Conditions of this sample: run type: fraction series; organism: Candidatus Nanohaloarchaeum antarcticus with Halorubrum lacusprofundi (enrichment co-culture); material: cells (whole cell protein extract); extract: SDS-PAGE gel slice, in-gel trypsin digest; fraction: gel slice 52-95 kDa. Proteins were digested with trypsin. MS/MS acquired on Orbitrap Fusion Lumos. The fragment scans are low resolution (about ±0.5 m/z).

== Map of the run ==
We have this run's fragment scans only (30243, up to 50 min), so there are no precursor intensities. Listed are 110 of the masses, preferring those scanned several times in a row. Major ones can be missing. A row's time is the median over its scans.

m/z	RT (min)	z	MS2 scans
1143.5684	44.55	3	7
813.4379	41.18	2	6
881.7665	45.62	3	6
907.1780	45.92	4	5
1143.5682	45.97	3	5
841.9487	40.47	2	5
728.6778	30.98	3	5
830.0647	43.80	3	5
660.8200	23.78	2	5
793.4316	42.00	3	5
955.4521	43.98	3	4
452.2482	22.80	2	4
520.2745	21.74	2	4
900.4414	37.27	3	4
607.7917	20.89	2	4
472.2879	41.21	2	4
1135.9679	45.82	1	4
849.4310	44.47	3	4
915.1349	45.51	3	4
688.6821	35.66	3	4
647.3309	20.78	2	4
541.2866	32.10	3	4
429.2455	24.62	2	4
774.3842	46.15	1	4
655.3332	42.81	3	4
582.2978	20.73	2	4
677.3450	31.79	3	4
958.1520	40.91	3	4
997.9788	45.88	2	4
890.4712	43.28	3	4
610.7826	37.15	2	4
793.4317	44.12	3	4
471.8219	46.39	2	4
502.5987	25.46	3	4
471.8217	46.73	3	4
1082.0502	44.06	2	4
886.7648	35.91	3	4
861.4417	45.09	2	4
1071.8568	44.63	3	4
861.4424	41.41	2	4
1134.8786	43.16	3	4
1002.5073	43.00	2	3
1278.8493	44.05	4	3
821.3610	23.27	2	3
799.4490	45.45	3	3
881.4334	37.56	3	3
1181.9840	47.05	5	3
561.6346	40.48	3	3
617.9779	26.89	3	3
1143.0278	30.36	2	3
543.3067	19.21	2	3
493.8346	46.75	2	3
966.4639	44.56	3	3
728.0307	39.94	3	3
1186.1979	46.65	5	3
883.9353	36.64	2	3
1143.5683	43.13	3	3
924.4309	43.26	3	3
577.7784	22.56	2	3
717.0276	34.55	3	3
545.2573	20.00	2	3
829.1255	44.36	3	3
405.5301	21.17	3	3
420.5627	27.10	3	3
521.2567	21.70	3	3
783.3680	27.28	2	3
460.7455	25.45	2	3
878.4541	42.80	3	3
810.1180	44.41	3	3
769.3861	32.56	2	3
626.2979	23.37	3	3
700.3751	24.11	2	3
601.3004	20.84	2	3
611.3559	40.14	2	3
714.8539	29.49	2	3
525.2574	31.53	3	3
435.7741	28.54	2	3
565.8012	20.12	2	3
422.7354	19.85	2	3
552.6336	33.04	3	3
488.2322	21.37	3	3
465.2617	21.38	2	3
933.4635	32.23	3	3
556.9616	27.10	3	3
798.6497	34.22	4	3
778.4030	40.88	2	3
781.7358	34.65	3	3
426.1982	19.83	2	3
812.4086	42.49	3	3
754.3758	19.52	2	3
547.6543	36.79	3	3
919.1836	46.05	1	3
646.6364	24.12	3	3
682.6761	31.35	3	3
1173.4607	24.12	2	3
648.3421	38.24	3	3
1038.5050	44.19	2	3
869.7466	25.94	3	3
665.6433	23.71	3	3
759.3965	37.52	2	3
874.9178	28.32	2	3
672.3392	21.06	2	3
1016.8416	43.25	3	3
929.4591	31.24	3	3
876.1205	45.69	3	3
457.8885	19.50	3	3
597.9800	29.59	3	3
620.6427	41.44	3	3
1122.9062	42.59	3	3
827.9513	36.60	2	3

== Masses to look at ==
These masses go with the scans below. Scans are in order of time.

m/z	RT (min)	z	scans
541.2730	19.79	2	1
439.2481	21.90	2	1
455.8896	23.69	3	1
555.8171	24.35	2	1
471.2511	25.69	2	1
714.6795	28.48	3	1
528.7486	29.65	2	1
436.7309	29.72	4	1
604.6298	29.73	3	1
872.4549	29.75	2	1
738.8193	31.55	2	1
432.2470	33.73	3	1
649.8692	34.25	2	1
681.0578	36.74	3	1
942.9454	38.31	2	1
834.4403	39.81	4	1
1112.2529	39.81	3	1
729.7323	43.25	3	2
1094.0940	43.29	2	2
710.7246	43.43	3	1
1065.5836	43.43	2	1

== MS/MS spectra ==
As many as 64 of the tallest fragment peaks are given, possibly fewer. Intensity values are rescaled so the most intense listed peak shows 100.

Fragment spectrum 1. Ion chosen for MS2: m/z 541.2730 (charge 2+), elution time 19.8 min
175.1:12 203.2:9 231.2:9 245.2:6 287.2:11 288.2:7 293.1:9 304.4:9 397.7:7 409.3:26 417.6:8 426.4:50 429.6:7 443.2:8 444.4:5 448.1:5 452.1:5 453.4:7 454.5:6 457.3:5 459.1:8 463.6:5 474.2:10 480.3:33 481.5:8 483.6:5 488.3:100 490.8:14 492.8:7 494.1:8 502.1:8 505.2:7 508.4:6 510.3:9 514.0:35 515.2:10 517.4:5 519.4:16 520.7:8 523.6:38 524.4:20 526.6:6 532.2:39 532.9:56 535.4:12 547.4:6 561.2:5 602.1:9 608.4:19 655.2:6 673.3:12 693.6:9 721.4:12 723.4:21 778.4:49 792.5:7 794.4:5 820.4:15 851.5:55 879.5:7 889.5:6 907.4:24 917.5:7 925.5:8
Peaks accounted for: [(851.5, "y8"), (426.4, "y8^2"), (532.2, "precursor-18^2"), (480.3, "y4"), (409.3, "y3"), (907.4, "b9"), (723.4, "y6"), (608.4, "y5"), (490.8, "y9^2"), (673.3, "b7"), (175.1, "y1"), (474.2, "b5"), (203.2, "a2"), (231.2, "b2"), (879.5, "a9"), (397.7, "y7^2"), (889.5, "b9-18"), (794.4, "y7")]
Top candidate: TEGADKAPHR (confidence 99%)

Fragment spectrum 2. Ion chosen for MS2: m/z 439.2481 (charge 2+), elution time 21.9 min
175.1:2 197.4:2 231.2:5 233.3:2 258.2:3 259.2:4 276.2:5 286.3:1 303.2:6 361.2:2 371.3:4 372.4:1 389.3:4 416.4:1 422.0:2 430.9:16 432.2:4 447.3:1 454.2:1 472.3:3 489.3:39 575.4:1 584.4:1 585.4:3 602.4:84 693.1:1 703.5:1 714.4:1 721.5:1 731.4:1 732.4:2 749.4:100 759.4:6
Peaks accounted for: [(749.4, "y7"), (602.4, "y6"), (489.3, "y5"), (303.2, "y3"), (276.2, "b2"), (259.2, "b2-17"), (389.3, "b3"), (432.2, "y4"), (371.3, "b3-18"), (585.4, "y6-17"), (472.3, "y5-17"), (258.2, "b2-18"), (732.4, "y7-17"), (175.1, "y1"), (361.2, "a3")]
Top candidate: KFIGEGAR (confidence 99%)

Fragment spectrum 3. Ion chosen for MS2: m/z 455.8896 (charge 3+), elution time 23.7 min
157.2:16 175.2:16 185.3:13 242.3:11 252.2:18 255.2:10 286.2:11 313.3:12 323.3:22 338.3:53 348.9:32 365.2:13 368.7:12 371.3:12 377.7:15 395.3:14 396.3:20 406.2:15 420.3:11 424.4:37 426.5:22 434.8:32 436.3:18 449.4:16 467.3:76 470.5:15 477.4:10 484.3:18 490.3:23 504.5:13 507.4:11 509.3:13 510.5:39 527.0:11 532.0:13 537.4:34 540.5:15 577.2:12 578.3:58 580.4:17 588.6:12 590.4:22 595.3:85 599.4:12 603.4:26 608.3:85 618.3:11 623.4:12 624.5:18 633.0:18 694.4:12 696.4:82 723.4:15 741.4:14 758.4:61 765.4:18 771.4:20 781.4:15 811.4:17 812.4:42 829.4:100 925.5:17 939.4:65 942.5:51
Peaks accounted for: [(829.4, "y6"), (608.3, "b6"), (595.3, "y4"), (467.3, "y3"), (758.4, "y5"), (578.3, "y4-17"), (338.3, "y2"), (942.5, "y7"), (424.4, "b4"), (537.4, "b5"), (590.4, "b6-18"), (396.3, "a4"), (771.4, "b7"), (633.0, "y10^2"), (925.5, "y7-17"), (157.2, "y1-18"), (175.2, "y1"), (406.2, "b4-18 or y6-18^2"), (540.5, "y8^2"), (741.4, "y5-17")]
Top candidate: TANHIAYQEYR (confidence 99%)

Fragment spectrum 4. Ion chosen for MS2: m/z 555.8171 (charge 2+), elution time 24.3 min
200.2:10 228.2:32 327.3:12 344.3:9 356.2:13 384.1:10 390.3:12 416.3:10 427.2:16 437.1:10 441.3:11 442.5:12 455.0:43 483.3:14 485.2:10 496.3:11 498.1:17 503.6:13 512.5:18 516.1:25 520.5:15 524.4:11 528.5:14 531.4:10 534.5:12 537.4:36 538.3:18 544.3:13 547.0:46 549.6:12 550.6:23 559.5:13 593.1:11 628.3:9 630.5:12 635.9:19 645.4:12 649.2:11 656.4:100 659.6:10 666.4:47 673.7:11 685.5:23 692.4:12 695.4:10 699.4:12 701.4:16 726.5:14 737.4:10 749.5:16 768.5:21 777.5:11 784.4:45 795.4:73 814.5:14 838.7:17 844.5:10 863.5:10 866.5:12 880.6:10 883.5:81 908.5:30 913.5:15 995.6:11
Peaks accounted for: [(656.4, "y6"), (883.5, "y8"), (547.0, "precursor-18^2"), (784.4, "y7"), (228.2, "b2"), (427.2, "a4"), (356.2, "y3-17"), (327.3, "b3"), (866.5, "y8-17"), (442.5, "y8^2"), (200.2, "a2")]
Top candidate: VQVQPVSPTR (confidence 60%) or another sequence or form (confidence 40%)

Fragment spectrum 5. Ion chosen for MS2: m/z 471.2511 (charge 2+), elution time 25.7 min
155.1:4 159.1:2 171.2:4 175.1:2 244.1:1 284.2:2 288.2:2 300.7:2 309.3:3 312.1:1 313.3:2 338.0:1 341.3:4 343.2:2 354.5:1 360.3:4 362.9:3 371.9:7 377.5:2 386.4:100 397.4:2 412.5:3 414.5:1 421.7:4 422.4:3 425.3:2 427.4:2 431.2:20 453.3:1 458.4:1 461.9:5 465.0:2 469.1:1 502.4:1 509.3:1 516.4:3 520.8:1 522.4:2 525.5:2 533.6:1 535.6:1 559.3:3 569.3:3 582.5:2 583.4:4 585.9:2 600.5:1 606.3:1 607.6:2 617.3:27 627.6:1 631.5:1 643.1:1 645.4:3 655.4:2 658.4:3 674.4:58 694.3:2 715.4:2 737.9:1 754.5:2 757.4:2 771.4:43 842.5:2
Peaks accounted for: [(386.4, "y7^2"), (674.4, "y6"), (771.4, "y7"), (617.3, "y5"), (431.2, "y4"), (360.3, "y3"), (171.2, "b2"), (309.3, "y5^2"), (159.1, "imm W"), (343.2, "y3-17"), (175.1, "y1")]
Top candidate: VAPGWANAR (confidence 99%)

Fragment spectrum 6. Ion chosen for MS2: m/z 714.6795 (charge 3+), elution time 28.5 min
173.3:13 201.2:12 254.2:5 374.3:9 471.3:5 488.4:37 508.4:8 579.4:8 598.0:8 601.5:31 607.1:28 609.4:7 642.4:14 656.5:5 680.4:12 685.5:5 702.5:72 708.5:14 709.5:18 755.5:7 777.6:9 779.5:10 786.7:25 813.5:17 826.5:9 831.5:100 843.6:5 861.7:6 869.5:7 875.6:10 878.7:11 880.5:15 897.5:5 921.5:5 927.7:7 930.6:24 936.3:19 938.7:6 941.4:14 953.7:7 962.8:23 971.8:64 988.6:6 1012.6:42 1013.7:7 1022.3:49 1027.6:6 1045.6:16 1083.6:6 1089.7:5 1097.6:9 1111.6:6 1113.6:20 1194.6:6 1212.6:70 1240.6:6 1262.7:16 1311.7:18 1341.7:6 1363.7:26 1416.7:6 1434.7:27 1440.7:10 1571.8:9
Peaks accounted for: [(831.5, "y7"), (702.5, "y6"), (1212.6, "b12"), (971.8, "y18^2"), (1022.3, "y19^2"), (488.4, "y4"), (601.5, "y5"), (607.1, "b12^2"), (1434.7, "y13"), (1363.7, "y12"), (786.7, "y14^2"), (930.6, "y8"), (936.3, "y17^2"), (1311.7, "b13"), (813.5, "y7-18"), (1045.6, "y9"), (1262.7, "y11"), (880.5, "b9"), (708.5, "b7"), (173.3, "a2"), (201.2, "b2"), (680.4, "a7"), (878.7, "y16^2"), (779.5, "b8"), (1440.7, "b14"), (777.6, "y14-18^2"), (1571.8, "y14"), (374.3, "y3"), (1097.6, "b11"), (598.0, "b12-18^2"), (869.5, "y16-18^2"), (1194.6, "b12-18"), (1416.7, "y13-18"), (1027.6, "y9-18"), (685.5, "y6-17"), (254.2, "b3-18"), (656.5, "b13^2"), (471.3, "y4-17")]
Top candidate: VTADALHATGC[+57.0215]DVETLNAQR (confidence 99%)

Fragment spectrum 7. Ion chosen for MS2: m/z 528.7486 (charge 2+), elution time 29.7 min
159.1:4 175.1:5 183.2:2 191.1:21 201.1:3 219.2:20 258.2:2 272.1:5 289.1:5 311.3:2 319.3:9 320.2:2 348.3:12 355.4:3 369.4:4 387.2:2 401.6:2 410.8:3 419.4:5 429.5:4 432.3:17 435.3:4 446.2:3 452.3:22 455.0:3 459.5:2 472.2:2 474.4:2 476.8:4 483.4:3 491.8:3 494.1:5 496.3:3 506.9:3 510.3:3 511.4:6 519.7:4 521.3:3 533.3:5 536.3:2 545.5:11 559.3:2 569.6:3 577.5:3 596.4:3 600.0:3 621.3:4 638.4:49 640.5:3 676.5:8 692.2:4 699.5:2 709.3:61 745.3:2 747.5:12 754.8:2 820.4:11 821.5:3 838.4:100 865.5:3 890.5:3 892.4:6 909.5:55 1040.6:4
Peaks accounted for: [(838.4, "y6"), (709.3, "y5"), (909.5, "y7"), (638.4, "y4"), (452.3, "y3"), (191.1, "a2"), (219.2, "b2"), (348.3, "b3"), (820.4, "y6-18"), (892.4, "y7-17"), (289.1, "y2"), (272.1, "y2-17"), (175.1, "y1"), (435.3, "y3-17"), (159.1, "imm W"), (621.3, "y4-17"), (201.1, "b2-18"), (865.5, "b7-17")]
Top candidate: FAEAWYNR (confidence 99%)

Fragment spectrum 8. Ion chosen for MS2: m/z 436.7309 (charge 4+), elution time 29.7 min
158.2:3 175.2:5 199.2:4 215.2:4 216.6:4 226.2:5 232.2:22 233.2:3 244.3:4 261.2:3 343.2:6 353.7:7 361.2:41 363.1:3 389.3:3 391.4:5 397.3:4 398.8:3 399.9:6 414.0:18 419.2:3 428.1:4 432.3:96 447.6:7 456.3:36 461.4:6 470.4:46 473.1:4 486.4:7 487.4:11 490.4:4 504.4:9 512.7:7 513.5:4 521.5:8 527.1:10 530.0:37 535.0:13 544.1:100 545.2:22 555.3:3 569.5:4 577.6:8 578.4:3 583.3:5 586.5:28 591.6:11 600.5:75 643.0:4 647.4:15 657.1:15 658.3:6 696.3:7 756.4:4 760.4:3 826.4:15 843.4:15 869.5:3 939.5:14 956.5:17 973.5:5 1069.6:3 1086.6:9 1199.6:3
Peaks accounted for: [(544.1, "b9^2"), (432.3, "y4"), (600.5, "b10^2"), (470.4, "b8^2"), (361.2, "y3"), (232.2, "y2"), (414.0, "b7^2"), (657.1, "b11^2"), (826.4, "b7"), (939.5, "b8"), (535.0, "b9-18^2"), (591.6, "b10-18^2"), (1086.6, "b9"), (343.2, "y3-18"), (226.2, "b2-18"), (175.2, "y1"), (244.3, "b2"), (215.2, "y2-17"), (1199.6, "b10"), (158.2, "y1-17")]
Top candidate: DKSKDDHLFLLAEGR (confidence 99%)

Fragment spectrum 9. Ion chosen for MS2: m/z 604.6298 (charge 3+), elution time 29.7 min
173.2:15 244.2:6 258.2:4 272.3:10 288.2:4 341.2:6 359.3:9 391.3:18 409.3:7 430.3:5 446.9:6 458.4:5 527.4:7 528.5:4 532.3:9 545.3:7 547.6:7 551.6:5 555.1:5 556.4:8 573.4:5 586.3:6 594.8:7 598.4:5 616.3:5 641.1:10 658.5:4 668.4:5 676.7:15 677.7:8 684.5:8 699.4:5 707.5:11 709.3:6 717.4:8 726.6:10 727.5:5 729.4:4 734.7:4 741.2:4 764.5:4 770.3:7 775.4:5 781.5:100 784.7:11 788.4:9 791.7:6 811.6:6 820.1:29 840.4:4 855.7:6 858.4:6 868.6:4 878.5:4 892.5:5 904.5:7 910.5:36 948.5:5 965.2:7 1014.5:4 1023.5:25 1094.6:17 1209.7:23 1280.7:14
Peaks accounted for: [(781.5, "y6"), (910.5, "y7"), (820.1, "y15^2"), (1023.5, "y8"), (1209.7, "y10"), (391.3, "y3-18 or y6^2"), (1094.6, "y9"), (173.2, "b2"), (676.7, "y12^2"), (1280.7, "y11"), (784.7, "y14^2"), (641.1, "y11^2"), (726.6, "y13^2"), (272.3, "y2"), (359.3, "b4 or b8^2"), (788.4, "b9"), (717.4, "b8"), (556.4, "y4"), (684.5, "y5"), (409.3, "y3"), (341.2, "b4-18"), (244.2, "b3"), (855.7, "y16^2"), (892.5, "y7-18"), (699.4, "b8-18"), (764.5, "y6-17")]
Top candidate: TAADTAADALEPQFHPR with an M+1 precursor (confidence 99%)

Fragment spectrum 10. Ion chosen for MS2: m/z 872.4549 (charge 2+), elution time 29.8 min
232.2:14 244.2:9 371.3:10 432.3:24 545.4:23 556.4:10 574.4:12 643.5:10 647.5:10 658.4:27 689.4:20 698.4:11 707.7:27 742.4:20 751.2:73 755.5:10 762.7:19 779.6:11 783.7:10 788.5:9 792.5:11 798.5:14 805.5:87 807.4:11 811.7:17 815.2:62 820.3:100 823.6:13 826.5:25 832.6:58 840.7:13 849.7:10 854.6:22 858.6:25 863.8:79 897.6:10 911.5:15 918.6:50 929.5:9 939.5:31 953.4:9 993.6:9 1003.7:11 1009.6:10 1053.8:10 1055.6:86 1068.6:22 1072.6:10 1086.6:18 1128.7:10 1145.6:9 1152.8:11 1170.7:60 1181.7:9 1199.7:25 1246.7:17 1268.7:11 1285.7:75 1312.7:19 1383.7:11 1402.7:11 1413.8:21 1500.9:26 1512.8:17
Same neutral mass as scan 8, in a different charge state and at about the same time. Shared peaks include scan 8's b2, b7, b8, b9, b10, y2 and y4.
Peaks accounted for: [(805.5, "y7"), (1055.6, "y9"), (863.8, "precursor-18^2"), (1285.7, "y11"), (751.2, "y13^2"), (815.2, "y14^2"), (1170.7, "y10"), (918.6, "y8"), (939.5, "b8"), (707.7, "y12^2"), (658.4, "y6"), (1500.9, "y13"), (826.5, "b7"), (1199.7, "b10"), (432.3, "y4"), (545.4, "y5"), (1068.6, "b9-18"), (1413.8, "y12"), (689.4, "b6"), (1312.7, "b11"), (1086.6, "b9"), (1512.8, "b13"), (911.5, "a8"), (232.2, "y2"), (574.4, "b5"), (1383.7, "b12"), (1268.7, "y11-17"), (556.4, "b5-18"), (643.5, "y11^2"), (1181.7, "b10-18"), (244.2, "b2"), (788.5, "y7-17")]
Top candidate: DKSKDDHLFLLAEGR (confidence 99%)

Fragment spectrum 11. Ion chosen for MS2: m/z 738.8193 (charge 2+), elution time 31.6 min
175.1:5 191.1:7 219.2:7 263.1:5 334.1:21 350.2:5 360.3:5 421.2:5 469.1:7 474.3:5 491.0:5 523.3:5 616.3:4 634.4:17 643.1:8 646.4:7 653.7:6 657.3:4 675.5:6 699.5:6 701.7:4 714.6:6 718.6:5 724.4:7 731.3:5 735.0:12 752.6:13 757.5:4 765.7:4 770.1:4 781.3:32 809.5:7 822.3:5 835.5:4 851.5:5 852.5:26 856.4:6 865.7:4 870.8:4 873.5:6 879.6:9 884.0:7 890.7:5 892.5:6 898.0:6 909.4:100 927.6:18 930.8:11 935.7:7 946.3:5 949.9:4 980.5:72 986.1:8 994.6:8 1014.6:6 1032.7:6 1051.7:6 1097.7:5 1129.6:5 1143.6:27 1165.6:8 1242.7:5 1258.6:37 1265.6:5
Peaks accounted for: [(909.4, "y8"), (980.5, "y9"), (1258.6, "y11"), (781.3, "y6"), (1143.6, "y10"), (852.5, "y7"), (334.1, "b3"), (634.4, "y5"), (219.2, "b2"), (191.1, "a2"), (892.5, "y8-17"), (175.1, "y1"), (360.3, "y3"), (474.3, "y4"), (616.3, "y5-18"), (835.5, "y7-17")]
Top candidate: AFDYAGAFC[+57.0215]NANR (confidence 99%)

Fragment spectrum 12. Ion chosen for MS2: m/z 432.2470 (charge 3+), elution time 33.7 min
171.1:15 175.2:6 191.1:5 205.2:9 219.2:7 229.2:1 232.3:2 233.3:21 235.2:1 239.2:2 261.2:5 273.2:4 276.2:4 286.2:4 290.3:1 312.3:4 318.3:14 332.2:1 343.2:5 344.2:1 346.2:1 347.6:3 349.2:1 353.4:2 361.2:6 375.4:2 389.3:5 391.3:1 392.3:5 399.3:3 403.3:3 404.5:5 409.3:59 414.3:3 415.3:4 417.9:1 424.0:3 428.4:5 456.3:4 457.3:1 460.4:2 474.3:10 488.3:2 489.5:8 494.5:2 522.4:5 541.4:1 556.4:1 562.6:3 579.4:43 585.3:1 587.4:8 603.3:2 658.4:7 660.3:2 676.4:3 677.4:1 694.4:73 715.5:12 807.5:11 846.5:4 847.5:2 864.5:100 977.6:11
Peaks accounted for: [(864.5, "y8"), (694.4, "y6"), (409.3, "y3"), (579.4, "y5"), (171.1, "b2"), (318.3, "b3"), (977.6, "y9"), (807.5, "y7"), (205.2, "y3^2"), (489.5, "y9^2"), (175.2, "y1"), (404.5, "y7^2"), (392.3, "y3-17"), (522.4, "y4"), (312.3, "y2"), (846.5, "y8-18"), (403.3, "a4"), (676.4, "y6-18"), (488.3, "b5"), (847.5, "y8-18 iso1"), (677.4, "y6-18 iso1")]
Top candidate: VAFIGIDGLPHR (confidence 99%)

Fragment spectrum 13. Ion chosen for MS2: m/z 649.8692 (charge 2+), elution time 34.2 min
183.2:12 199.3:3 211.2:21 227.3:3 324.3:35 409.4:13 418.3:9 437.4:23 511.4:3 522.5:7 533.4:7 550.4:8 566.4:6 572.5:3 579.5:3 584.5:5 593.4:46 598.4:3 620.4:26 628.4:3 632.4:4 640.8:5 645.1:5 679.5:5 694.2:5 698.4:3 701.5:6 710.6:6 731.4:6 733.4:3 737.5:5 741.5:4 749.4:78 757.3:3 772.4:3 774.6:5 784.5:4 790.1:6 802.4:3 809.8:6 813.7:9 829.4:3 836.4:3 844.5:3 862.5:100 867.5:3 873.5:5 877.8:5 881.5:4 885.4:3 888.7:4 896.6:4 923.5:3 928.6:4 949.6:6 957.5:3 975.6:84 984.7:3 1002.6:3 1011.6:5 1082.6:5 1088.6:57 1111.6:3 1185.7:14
Peaks accounted for: [(862.5, "y8"), (975.6, "y9"), (749.4, "y7"), (1088.6, "y10"), (593.4, "y11^2"), (324.3, "b3"), (620.4, "y6"), (437.4, "b4"), (211.2, "b2"), (1185.7, "y11"), (409.4, "a4"), (183.2, "a2"), (418.3, "y4"), (550.4, "b5"), (522.5, "a5"), (533.4, "y5"), (731.4, "y7-18"), (679.5, "b6"), (881.5, "b8"), (844.5, "y8-18"), (957.5, "y9-18")]
Top candidate: LPLLIESDATAR (confidence 99%)

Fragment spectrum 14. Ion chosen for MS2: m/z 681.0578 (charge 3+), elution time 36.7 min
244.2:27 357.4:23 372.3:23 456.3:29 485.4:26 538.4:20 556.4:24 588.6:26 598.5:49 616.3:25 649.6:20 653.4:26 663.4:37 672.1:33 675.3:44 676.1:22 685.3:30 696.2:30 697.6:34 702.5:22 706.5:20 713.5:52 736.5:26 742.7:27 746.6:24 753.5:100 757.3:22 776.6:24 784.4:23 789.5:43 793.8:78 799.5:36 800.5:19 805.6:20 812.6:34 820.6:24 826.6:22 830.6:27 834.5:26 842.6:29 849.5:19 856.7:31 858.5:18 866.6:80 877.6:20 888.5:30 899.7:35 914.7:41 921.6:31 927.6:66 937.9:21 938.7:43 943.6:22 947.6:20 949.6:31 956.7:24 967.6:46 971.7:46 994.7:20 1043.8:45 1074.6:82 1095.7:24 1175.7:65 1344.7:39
Peaks accounted for: [(753.5, "b7"), (1074.6, "y9"), (866.6, "b8"), (793.8, "y14^2"), (927.6, "y8"), (1175.7, "y10"), (713.5, "b13-18^2"), (598.5, "y5"), (967.6, "b9"), (675.3, "precursor-18^3"), (1344.7, "b12"), (899.7, "b16^2"), (812.6, "y7"), (697.6, "y6"), (456.3, "b4"), (244.2, "y2"), (588.6, "y10^2"), (485.4, "y4"), (357.4, "b3"), (372.3, "y3"), (826.6, "b15-18^2"), (849.5, "b8-17")]
Top candidate: KLDVPEALTFDDVLLKPK (confidence 99%)

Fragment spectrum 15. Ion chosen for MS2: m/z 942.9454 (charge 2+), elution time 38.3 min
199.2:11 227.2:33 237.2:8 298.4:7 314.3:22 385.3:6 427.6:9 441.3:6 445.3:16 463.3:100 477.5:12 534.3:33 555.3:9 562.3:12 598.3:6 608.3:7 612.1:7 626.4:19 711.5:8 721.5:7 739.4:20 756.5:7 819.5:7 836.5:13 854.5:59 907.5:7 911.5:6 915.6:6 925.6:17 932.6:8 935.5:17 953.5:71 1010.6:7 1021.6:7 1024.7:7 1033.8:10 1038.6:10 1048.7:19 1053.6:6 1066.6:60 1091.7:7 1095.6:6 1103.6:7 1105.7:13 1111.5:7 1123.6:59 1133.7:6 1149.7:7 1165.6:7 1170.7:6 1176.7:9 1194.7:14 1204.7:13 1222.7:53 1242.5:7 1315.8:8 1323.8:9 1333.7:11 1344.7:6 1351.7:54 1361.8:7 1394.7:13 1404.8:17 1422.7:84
Peaks accounted for: [(463.3, "y4"), (1422.7, "b14"), (953.5, "b9"), (1066.6, "b10"), (1123.6, "b11"), (854.5, "b8"), (1351.7, "b13"), (1222.7, "b12"), (534.3, "y5"), (739.4, "b7"), (1048.7, "b10-18"), (626.4, "b6"), (1404.8, "b14-18"), (935.5, "b9-18"), (445.3, "y4-18"), (1194.7, "a12"), (1105.7, "b11-18"), (1394.7, "a14"), (1204.7, "b12-18"), (836.5, "b8-18"), (562.3, "b11^2"), (477.5, "b9^2"), (1333.7, "b13-18"), (1038.6, "a10"), (555.3, "b5"), (1323.8, "a13"), (711.5, "a7"), (237.2, "y2"), (932.6, "y9"), (721.5, "b7-18"), (819.5, "y8"), (608.3, "b6-18"), (1095.6, "a11"), (441.3, "b4"), (598.3, "a6")]
Top candidate: HTMANALDVLGVEAPESM (confidence 99%)

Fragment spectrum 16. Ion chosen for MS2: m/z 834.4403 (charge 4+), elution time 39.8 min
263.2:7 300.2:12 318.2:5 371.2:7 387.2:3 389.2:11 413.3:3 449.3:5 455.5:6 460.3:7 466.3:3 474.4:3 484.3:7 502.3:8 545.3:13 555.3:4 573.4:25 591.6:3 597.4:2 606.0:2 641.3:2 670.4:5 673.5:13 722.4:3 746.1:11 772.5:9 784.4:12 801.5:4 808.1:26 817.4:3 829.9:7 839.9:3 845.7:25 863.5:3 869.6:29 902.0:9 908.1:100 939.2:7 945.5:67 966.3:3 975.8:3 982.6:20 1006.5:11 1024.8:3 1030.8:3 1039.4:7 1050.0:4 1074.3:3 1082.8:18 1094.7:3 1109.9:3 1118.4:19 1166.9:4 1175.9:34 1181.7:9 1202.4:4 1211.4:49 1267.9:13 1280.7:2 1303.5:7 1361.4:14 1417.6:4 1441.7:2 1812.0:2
Peaks accounted for: [(908.1, "y18^2"), (945.5, "y28^3"), (1211.4, "y24^2"), (1175.9, "y23^2"), (869.6, "y26^3"), (808.1, "y24^3"), (845.7, "y25^3"), (1118.4, "y22^2"), (1082.8, "y21^2"), (673.5, "y7"), (1267.9, "y25^2"), (784.4, "y23^3 or b8-17"), (300.2, "b3-18"), (389.2, "b4"), (746.1, "y22^3"), (772.5, "y8"), (1181.7, "y12"), (502.3, "b5"), (371.2, "b4-18"), (1039.4, "y20^2"), (1303.5, "y26^2"), (484.3, "b5-18"), (455.5, "y9^2"), (318.2, "b3"), (801.5, "b8"), (591.6, "y12^2"), (474.4, "a5"), (1094.7, "y11"), (597.4, "b6-18"), (1280.7, "y13")]
Top candidate: STEALIDALADASFDRPPALVSNAHVTGLGVAR (confidence 99%)

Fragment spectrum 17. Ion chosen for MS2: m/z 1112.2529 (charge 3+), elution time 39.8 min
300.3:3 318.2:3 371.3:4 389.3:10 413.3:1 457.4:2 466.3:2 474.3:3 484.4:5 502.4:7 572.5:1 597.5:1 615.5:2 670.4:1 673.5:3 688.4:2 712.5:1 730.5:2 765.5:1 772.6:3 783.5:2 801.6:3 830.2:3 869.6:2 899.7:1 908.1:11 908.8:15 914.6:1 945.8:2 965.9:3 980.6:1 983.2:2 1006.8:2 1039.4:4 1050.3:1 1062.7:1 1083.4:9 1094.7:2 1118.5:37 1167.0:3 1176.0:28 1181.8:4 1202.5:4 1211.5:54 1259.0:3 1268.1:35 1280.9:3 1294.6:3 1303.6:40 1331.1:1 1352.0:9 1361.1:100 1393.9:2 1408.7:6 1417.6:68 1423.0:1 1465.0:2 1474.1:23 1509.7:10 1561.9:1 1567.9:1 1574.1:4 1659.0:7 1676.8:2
The same neutral mass as scan 16, in a different charge state and at about the same time. Shared peaks include scan 16's y13, y18^2, y20^2, y22^2, y23^2, y24^2, y25^2 and y26^2.
Peaks accounted for: [(1361.1, "y27^2"), (1417.6, "y28^2"), (1211.5, "y24^2"), (1303.6, "y26^2"), (1118.5, "y22^2"), (1268.1, "y25^2"), (1176.0, "y23^2"), (1474.1, "y29^2"), (908.1, "y18^2"), (1509.7, "y30^2"), (389.3, "b4"), (1352.0, "y27-18^2"), (502.4, "b5"), (484.4, "b5-18"), (1039.4, "y20^2"), (1181.8, "y12"), (1574.1, "y31^2"), (371.3, "b4-18"), (801.6, "b8"), (673.5, "y7"), (1280.9, "y13"), (300.3, "b3-18"), (318.2, "b3"), (474.3, "a5"), (965.9, "y19^2"), (983.2, "y29^3"), (783.5, "b8-18"), (615.5, "b6"), (1094.7, "y11"), (1393.9, "y14"), (980.6, "y10"), (914.6, "b9")]
Top candidate: STEALIDALADASFDRPPALVSNAHVTGLGVAR (confidence 99%)

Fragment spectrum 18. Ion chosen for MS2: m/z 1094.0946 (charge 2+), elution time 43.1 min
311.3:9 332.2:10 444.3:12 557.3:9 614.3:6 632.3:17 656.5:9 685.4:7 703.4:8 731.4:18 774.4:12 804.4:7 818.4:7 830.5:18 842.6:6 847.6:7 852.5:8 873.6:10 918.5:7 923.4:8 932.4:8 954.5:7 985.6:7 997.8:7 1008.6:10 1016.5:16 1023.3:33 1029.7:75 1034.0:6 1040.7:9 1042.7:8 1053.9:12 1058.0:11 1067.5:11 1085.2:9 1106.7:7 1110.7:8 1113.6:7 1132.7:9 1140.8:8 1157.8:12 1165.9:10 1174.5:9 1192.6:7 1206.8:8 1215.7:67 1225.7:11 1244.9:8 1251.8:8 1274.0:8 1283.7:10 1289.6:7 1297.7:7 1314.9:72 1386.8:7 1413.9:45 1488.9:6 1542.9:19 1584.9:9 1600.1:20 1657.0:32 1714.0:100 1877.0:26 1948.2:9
Peaks accounted for: [(1714.0, "y16"), (1029.7, "y9"), (1314.9, "y11"), (1215.7, "y10"), (1413.9, "y12"), (1023.3, "y19^2"), (1657.0, "y15"), (1877.0, "y17"), (1600.1, "y14"), (1542.9, "y13"), (444.3, "y4"), (774.4, "b9"), (873.6, "b10"), (1948.2, "y18"), (1085.2, "precursor-18^2"), (557.3, "y5"), (311.3, "b4"), (656.5, "y6"), (932.4, "y8"), (1297.7, "y11-17"), (954.5, "b11-18")]
Top candidate: AAPAYGGGEVVE[+57.0215]PLYVLIVGR (confidence 90%)

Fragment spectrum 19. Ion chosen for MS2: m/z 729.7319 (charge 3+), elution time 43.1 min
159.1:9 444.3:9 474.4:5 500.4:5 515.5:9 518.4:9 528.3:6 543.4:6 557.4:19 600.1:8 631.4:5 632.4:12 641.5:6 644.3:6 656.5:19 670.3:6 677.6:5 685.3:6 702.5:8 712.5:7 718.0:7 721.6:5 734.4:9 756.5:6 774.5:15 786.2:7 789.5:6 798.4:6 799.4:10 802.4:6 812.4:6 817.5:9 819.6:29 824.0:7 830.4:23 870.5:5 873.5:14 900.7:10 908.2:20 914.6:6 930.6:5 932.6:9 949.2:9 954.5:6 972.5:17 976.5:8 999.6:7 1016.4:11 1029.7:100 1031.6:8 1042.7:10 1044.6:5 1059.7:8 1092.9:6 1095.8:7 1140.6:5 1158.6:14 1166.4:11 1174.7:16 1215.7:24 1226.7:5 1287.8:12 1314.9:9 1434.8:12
Peaks accounted for: no ion series assigned
Top candidate: no confident match

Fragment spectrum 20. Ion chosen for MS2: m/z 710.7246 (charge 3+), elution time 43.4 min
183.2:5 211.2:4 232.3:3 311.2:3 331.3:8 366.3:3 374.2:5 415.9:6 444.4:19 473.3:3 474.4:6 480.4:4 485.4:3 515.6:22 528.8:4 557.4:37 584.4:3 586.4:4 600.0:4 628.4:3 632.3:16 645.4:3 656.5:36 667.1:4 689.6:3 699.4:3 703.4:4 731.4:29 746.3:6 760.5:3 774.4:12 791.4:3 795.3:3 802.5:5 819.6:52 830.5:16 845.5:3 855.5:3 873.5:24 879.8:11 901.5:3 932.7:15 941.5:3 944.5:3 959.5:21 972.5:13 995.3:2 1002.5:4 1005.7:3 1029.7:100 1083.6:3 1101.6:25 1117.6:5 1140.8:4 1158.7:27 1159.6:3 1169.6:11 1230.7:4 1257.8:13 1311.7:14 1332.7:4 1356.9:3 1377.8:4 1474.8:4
Against scan 18, this peptide measures about 57.02 Da lighter. Recurring here: that scan's b4, b9, b10, y4, y5, y6, y8 and y9. Moved by the same mass: scan 18's y10 to 1158.7, y11 to 1257.8, y12 to 1356.9.
Peaks accounted for: [(1029.7, "y9"), (819.6, "y7"), (557.4, "y5"), (656.5, "y6"), (1158.7, "y10"), (1101.6, "b12"), (873.5, "b10"), (515.6, "y9^2"), (444.4, "y4"), (932.7, "y8"), (1311.7, "b14"), (1257.8, "y11"), (972.5, "b11"), (774.4, "b9"), (331.3, "y3"), (474.4, "b5"), (802.5, "y7-17"), (1140.8, "y10-18"), (1474.8, "b15"), (600.0, "b13^2"), (232.3, "y2"), (1083.6, "b12-18"), (901.5, "y17-18^2"), (1159.6, "y10 iso1"), (645.4, "b8"), (311.2, "b4"), (855.5, "b10-18"), (1356.9, "y12")]
Top candidate: AAPAYGGGEVVEPLYVLIVGR (confidence 99%)

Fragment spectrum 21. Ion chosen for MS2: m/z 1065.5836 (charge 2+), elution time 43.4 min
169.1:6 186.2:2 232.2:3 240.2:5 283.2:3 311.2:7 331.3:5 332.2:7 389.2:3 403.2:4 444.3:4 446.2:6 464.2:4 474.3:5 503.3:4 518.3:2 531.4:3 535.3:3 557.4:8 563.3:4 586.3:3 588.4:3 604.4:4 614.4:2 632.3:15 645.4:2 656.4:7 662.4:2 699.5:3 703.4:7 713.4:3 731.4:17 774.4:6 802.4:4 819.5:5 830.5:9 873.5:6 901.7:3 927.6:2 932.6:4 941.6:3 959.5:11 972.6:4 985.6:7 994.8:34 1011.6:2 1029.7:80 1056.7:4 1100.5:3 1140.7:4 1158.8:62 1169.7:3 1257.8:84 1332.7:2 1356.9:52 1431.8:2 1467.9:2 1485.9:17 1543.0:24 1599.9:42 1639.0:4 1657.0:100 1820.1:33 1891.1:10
The same neutral mass as scan 20, in a different charge state and at about the same time. Recurring here: that scan's y5, y6, y7, y8, y9, y10, y11 and y12.
Peaks accounted for: [(1657.0, "y16"), (1257.8, "y11"), (1029.7, "y9"), (1158.8, "y10"), (1356.9, "y12"), (1599.9, "y15"), (994.8, "y19^2"), (1820.1, "y17"), (1543.0, "y14"), (1485.9, "y13"), (1891.1, "y18"), (557.4, "y5"), (656.4, "y6"), (311.2, "b4"), (985.6, "y19-18^2"), (873.5, "b10"), (774.4, "b9"), (446.2, "a5"), (819.5, "y7"), (474.3, "b5"), (331.3, "y3"), (240.2, "b3"), (503.3, "a6"), (444.3, "y4"), (1140.7, "y10-18"), (1056.7, "precursor-18^2"), (932.6, "y8"), (972.6, "b11"), (1639.0, "y16-18"), (283.2, "a4"), (232.2, "y2"), (588.4, "b7"), (531.4, "b6"), (645.4, "b8"), (1467.9, "y13-18")]
Top candidate: AAPAYGGGEVVEPLYVLIVGR (confidence 99%)

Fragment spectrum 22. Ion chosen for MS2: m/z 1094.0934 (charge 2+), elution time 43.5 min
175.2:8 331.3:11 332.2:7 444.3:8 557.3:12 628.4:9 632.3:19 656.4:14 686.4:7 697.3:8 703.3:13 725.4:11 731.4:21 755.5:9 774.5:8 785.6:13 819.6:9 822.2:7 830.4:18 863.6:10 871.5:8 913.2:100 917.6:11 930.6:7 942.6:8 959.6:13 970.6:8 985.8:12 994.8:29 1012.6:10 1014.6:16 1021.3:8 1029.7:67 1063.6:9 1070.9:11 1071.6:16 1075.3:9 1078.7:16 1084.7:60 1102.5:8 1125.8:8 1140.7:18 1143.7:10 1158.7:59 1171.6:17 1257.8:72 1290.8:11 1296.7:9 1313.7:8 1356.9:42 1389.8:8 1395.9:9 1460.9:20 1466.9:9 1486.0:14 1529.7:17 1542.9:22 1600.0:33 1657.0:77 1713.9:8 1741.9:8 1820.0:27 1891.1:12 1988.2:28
Peaks accounted for: [(1657.0, "y16"), (1257.8, "y11"), (1029.7, "y9"), (1084.7, "precursor-18^2"), (1158.7, "y10"), (1356.9, "y12"), (1600.0, "y15"), (994.8, "y19^2"), (1988.2, "y19"), (1820.0, "y17"), (1542.9, "y14"), (1140.7, "y10-18 or b12-18"), (1486.0, "y13"), (656.4, "y6"), (985.8, "y19-18^2"), (1891.1, "y18"), (557.3, "y5"), (331.3, "y3"), (1012.6, "y9-17"), (819.6, "y7"), (628.4, "b7-17"), (444.3, "y4"), (175.2, "y1"), (1021.3, "y20-18^2"), (930.6, "b10")]
Top candidate: [+57.0215]-AAPAYGGGEVVEPLYVLIVGR (confidence 45%) or another sequence or form (confidence 55%)

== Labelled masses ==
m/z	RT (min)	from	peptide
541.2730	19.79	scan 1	TEGADKAPHR
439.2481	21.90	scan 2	KFIGEGAR
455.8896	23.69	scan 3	TANHIAYQEYR
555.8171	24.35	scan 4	VQVQPVSPTR (uncertain)
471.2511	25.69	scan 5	VAPGWANAR
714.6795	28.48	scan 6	VTADALHATGC[+57.0215]DVETLNAQR
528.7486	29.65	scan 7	FAEAWYNR
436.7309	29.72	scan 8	DKSKDDHLFLLAEGR
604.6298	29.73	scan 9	TAADTAADALEPQFHPR with an M+1 precursor
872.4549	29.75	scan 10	DKSKDDHLFLLAEGR
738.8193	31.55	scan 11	AFDYAGAFC[+57.0215]NANR
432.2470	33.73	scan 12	VAFIGIDGLPHR
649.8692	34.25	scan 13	LPLLIESDATAR
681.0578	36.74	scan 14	KLDVPEALTFDDVLLKPK
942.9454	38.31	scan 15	HTMANALDVLGVEAPESM
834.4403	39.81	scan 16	STEALIDALADASFDRPPALVSNAHVTGLGVAR
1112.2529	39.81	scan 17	STEALIDALADASFDRPPALVSNAHVTGLGVAR
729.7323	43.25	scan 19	no label
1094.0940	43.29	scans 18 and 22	AAPAYGGGEVVE[+57.0215]PLYVLIVGR
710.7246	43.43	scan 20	AAPAYGGGEVVEPLYVLIVGR
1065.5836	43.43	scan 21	AAPAYGGGEVVEPLYVLIVGR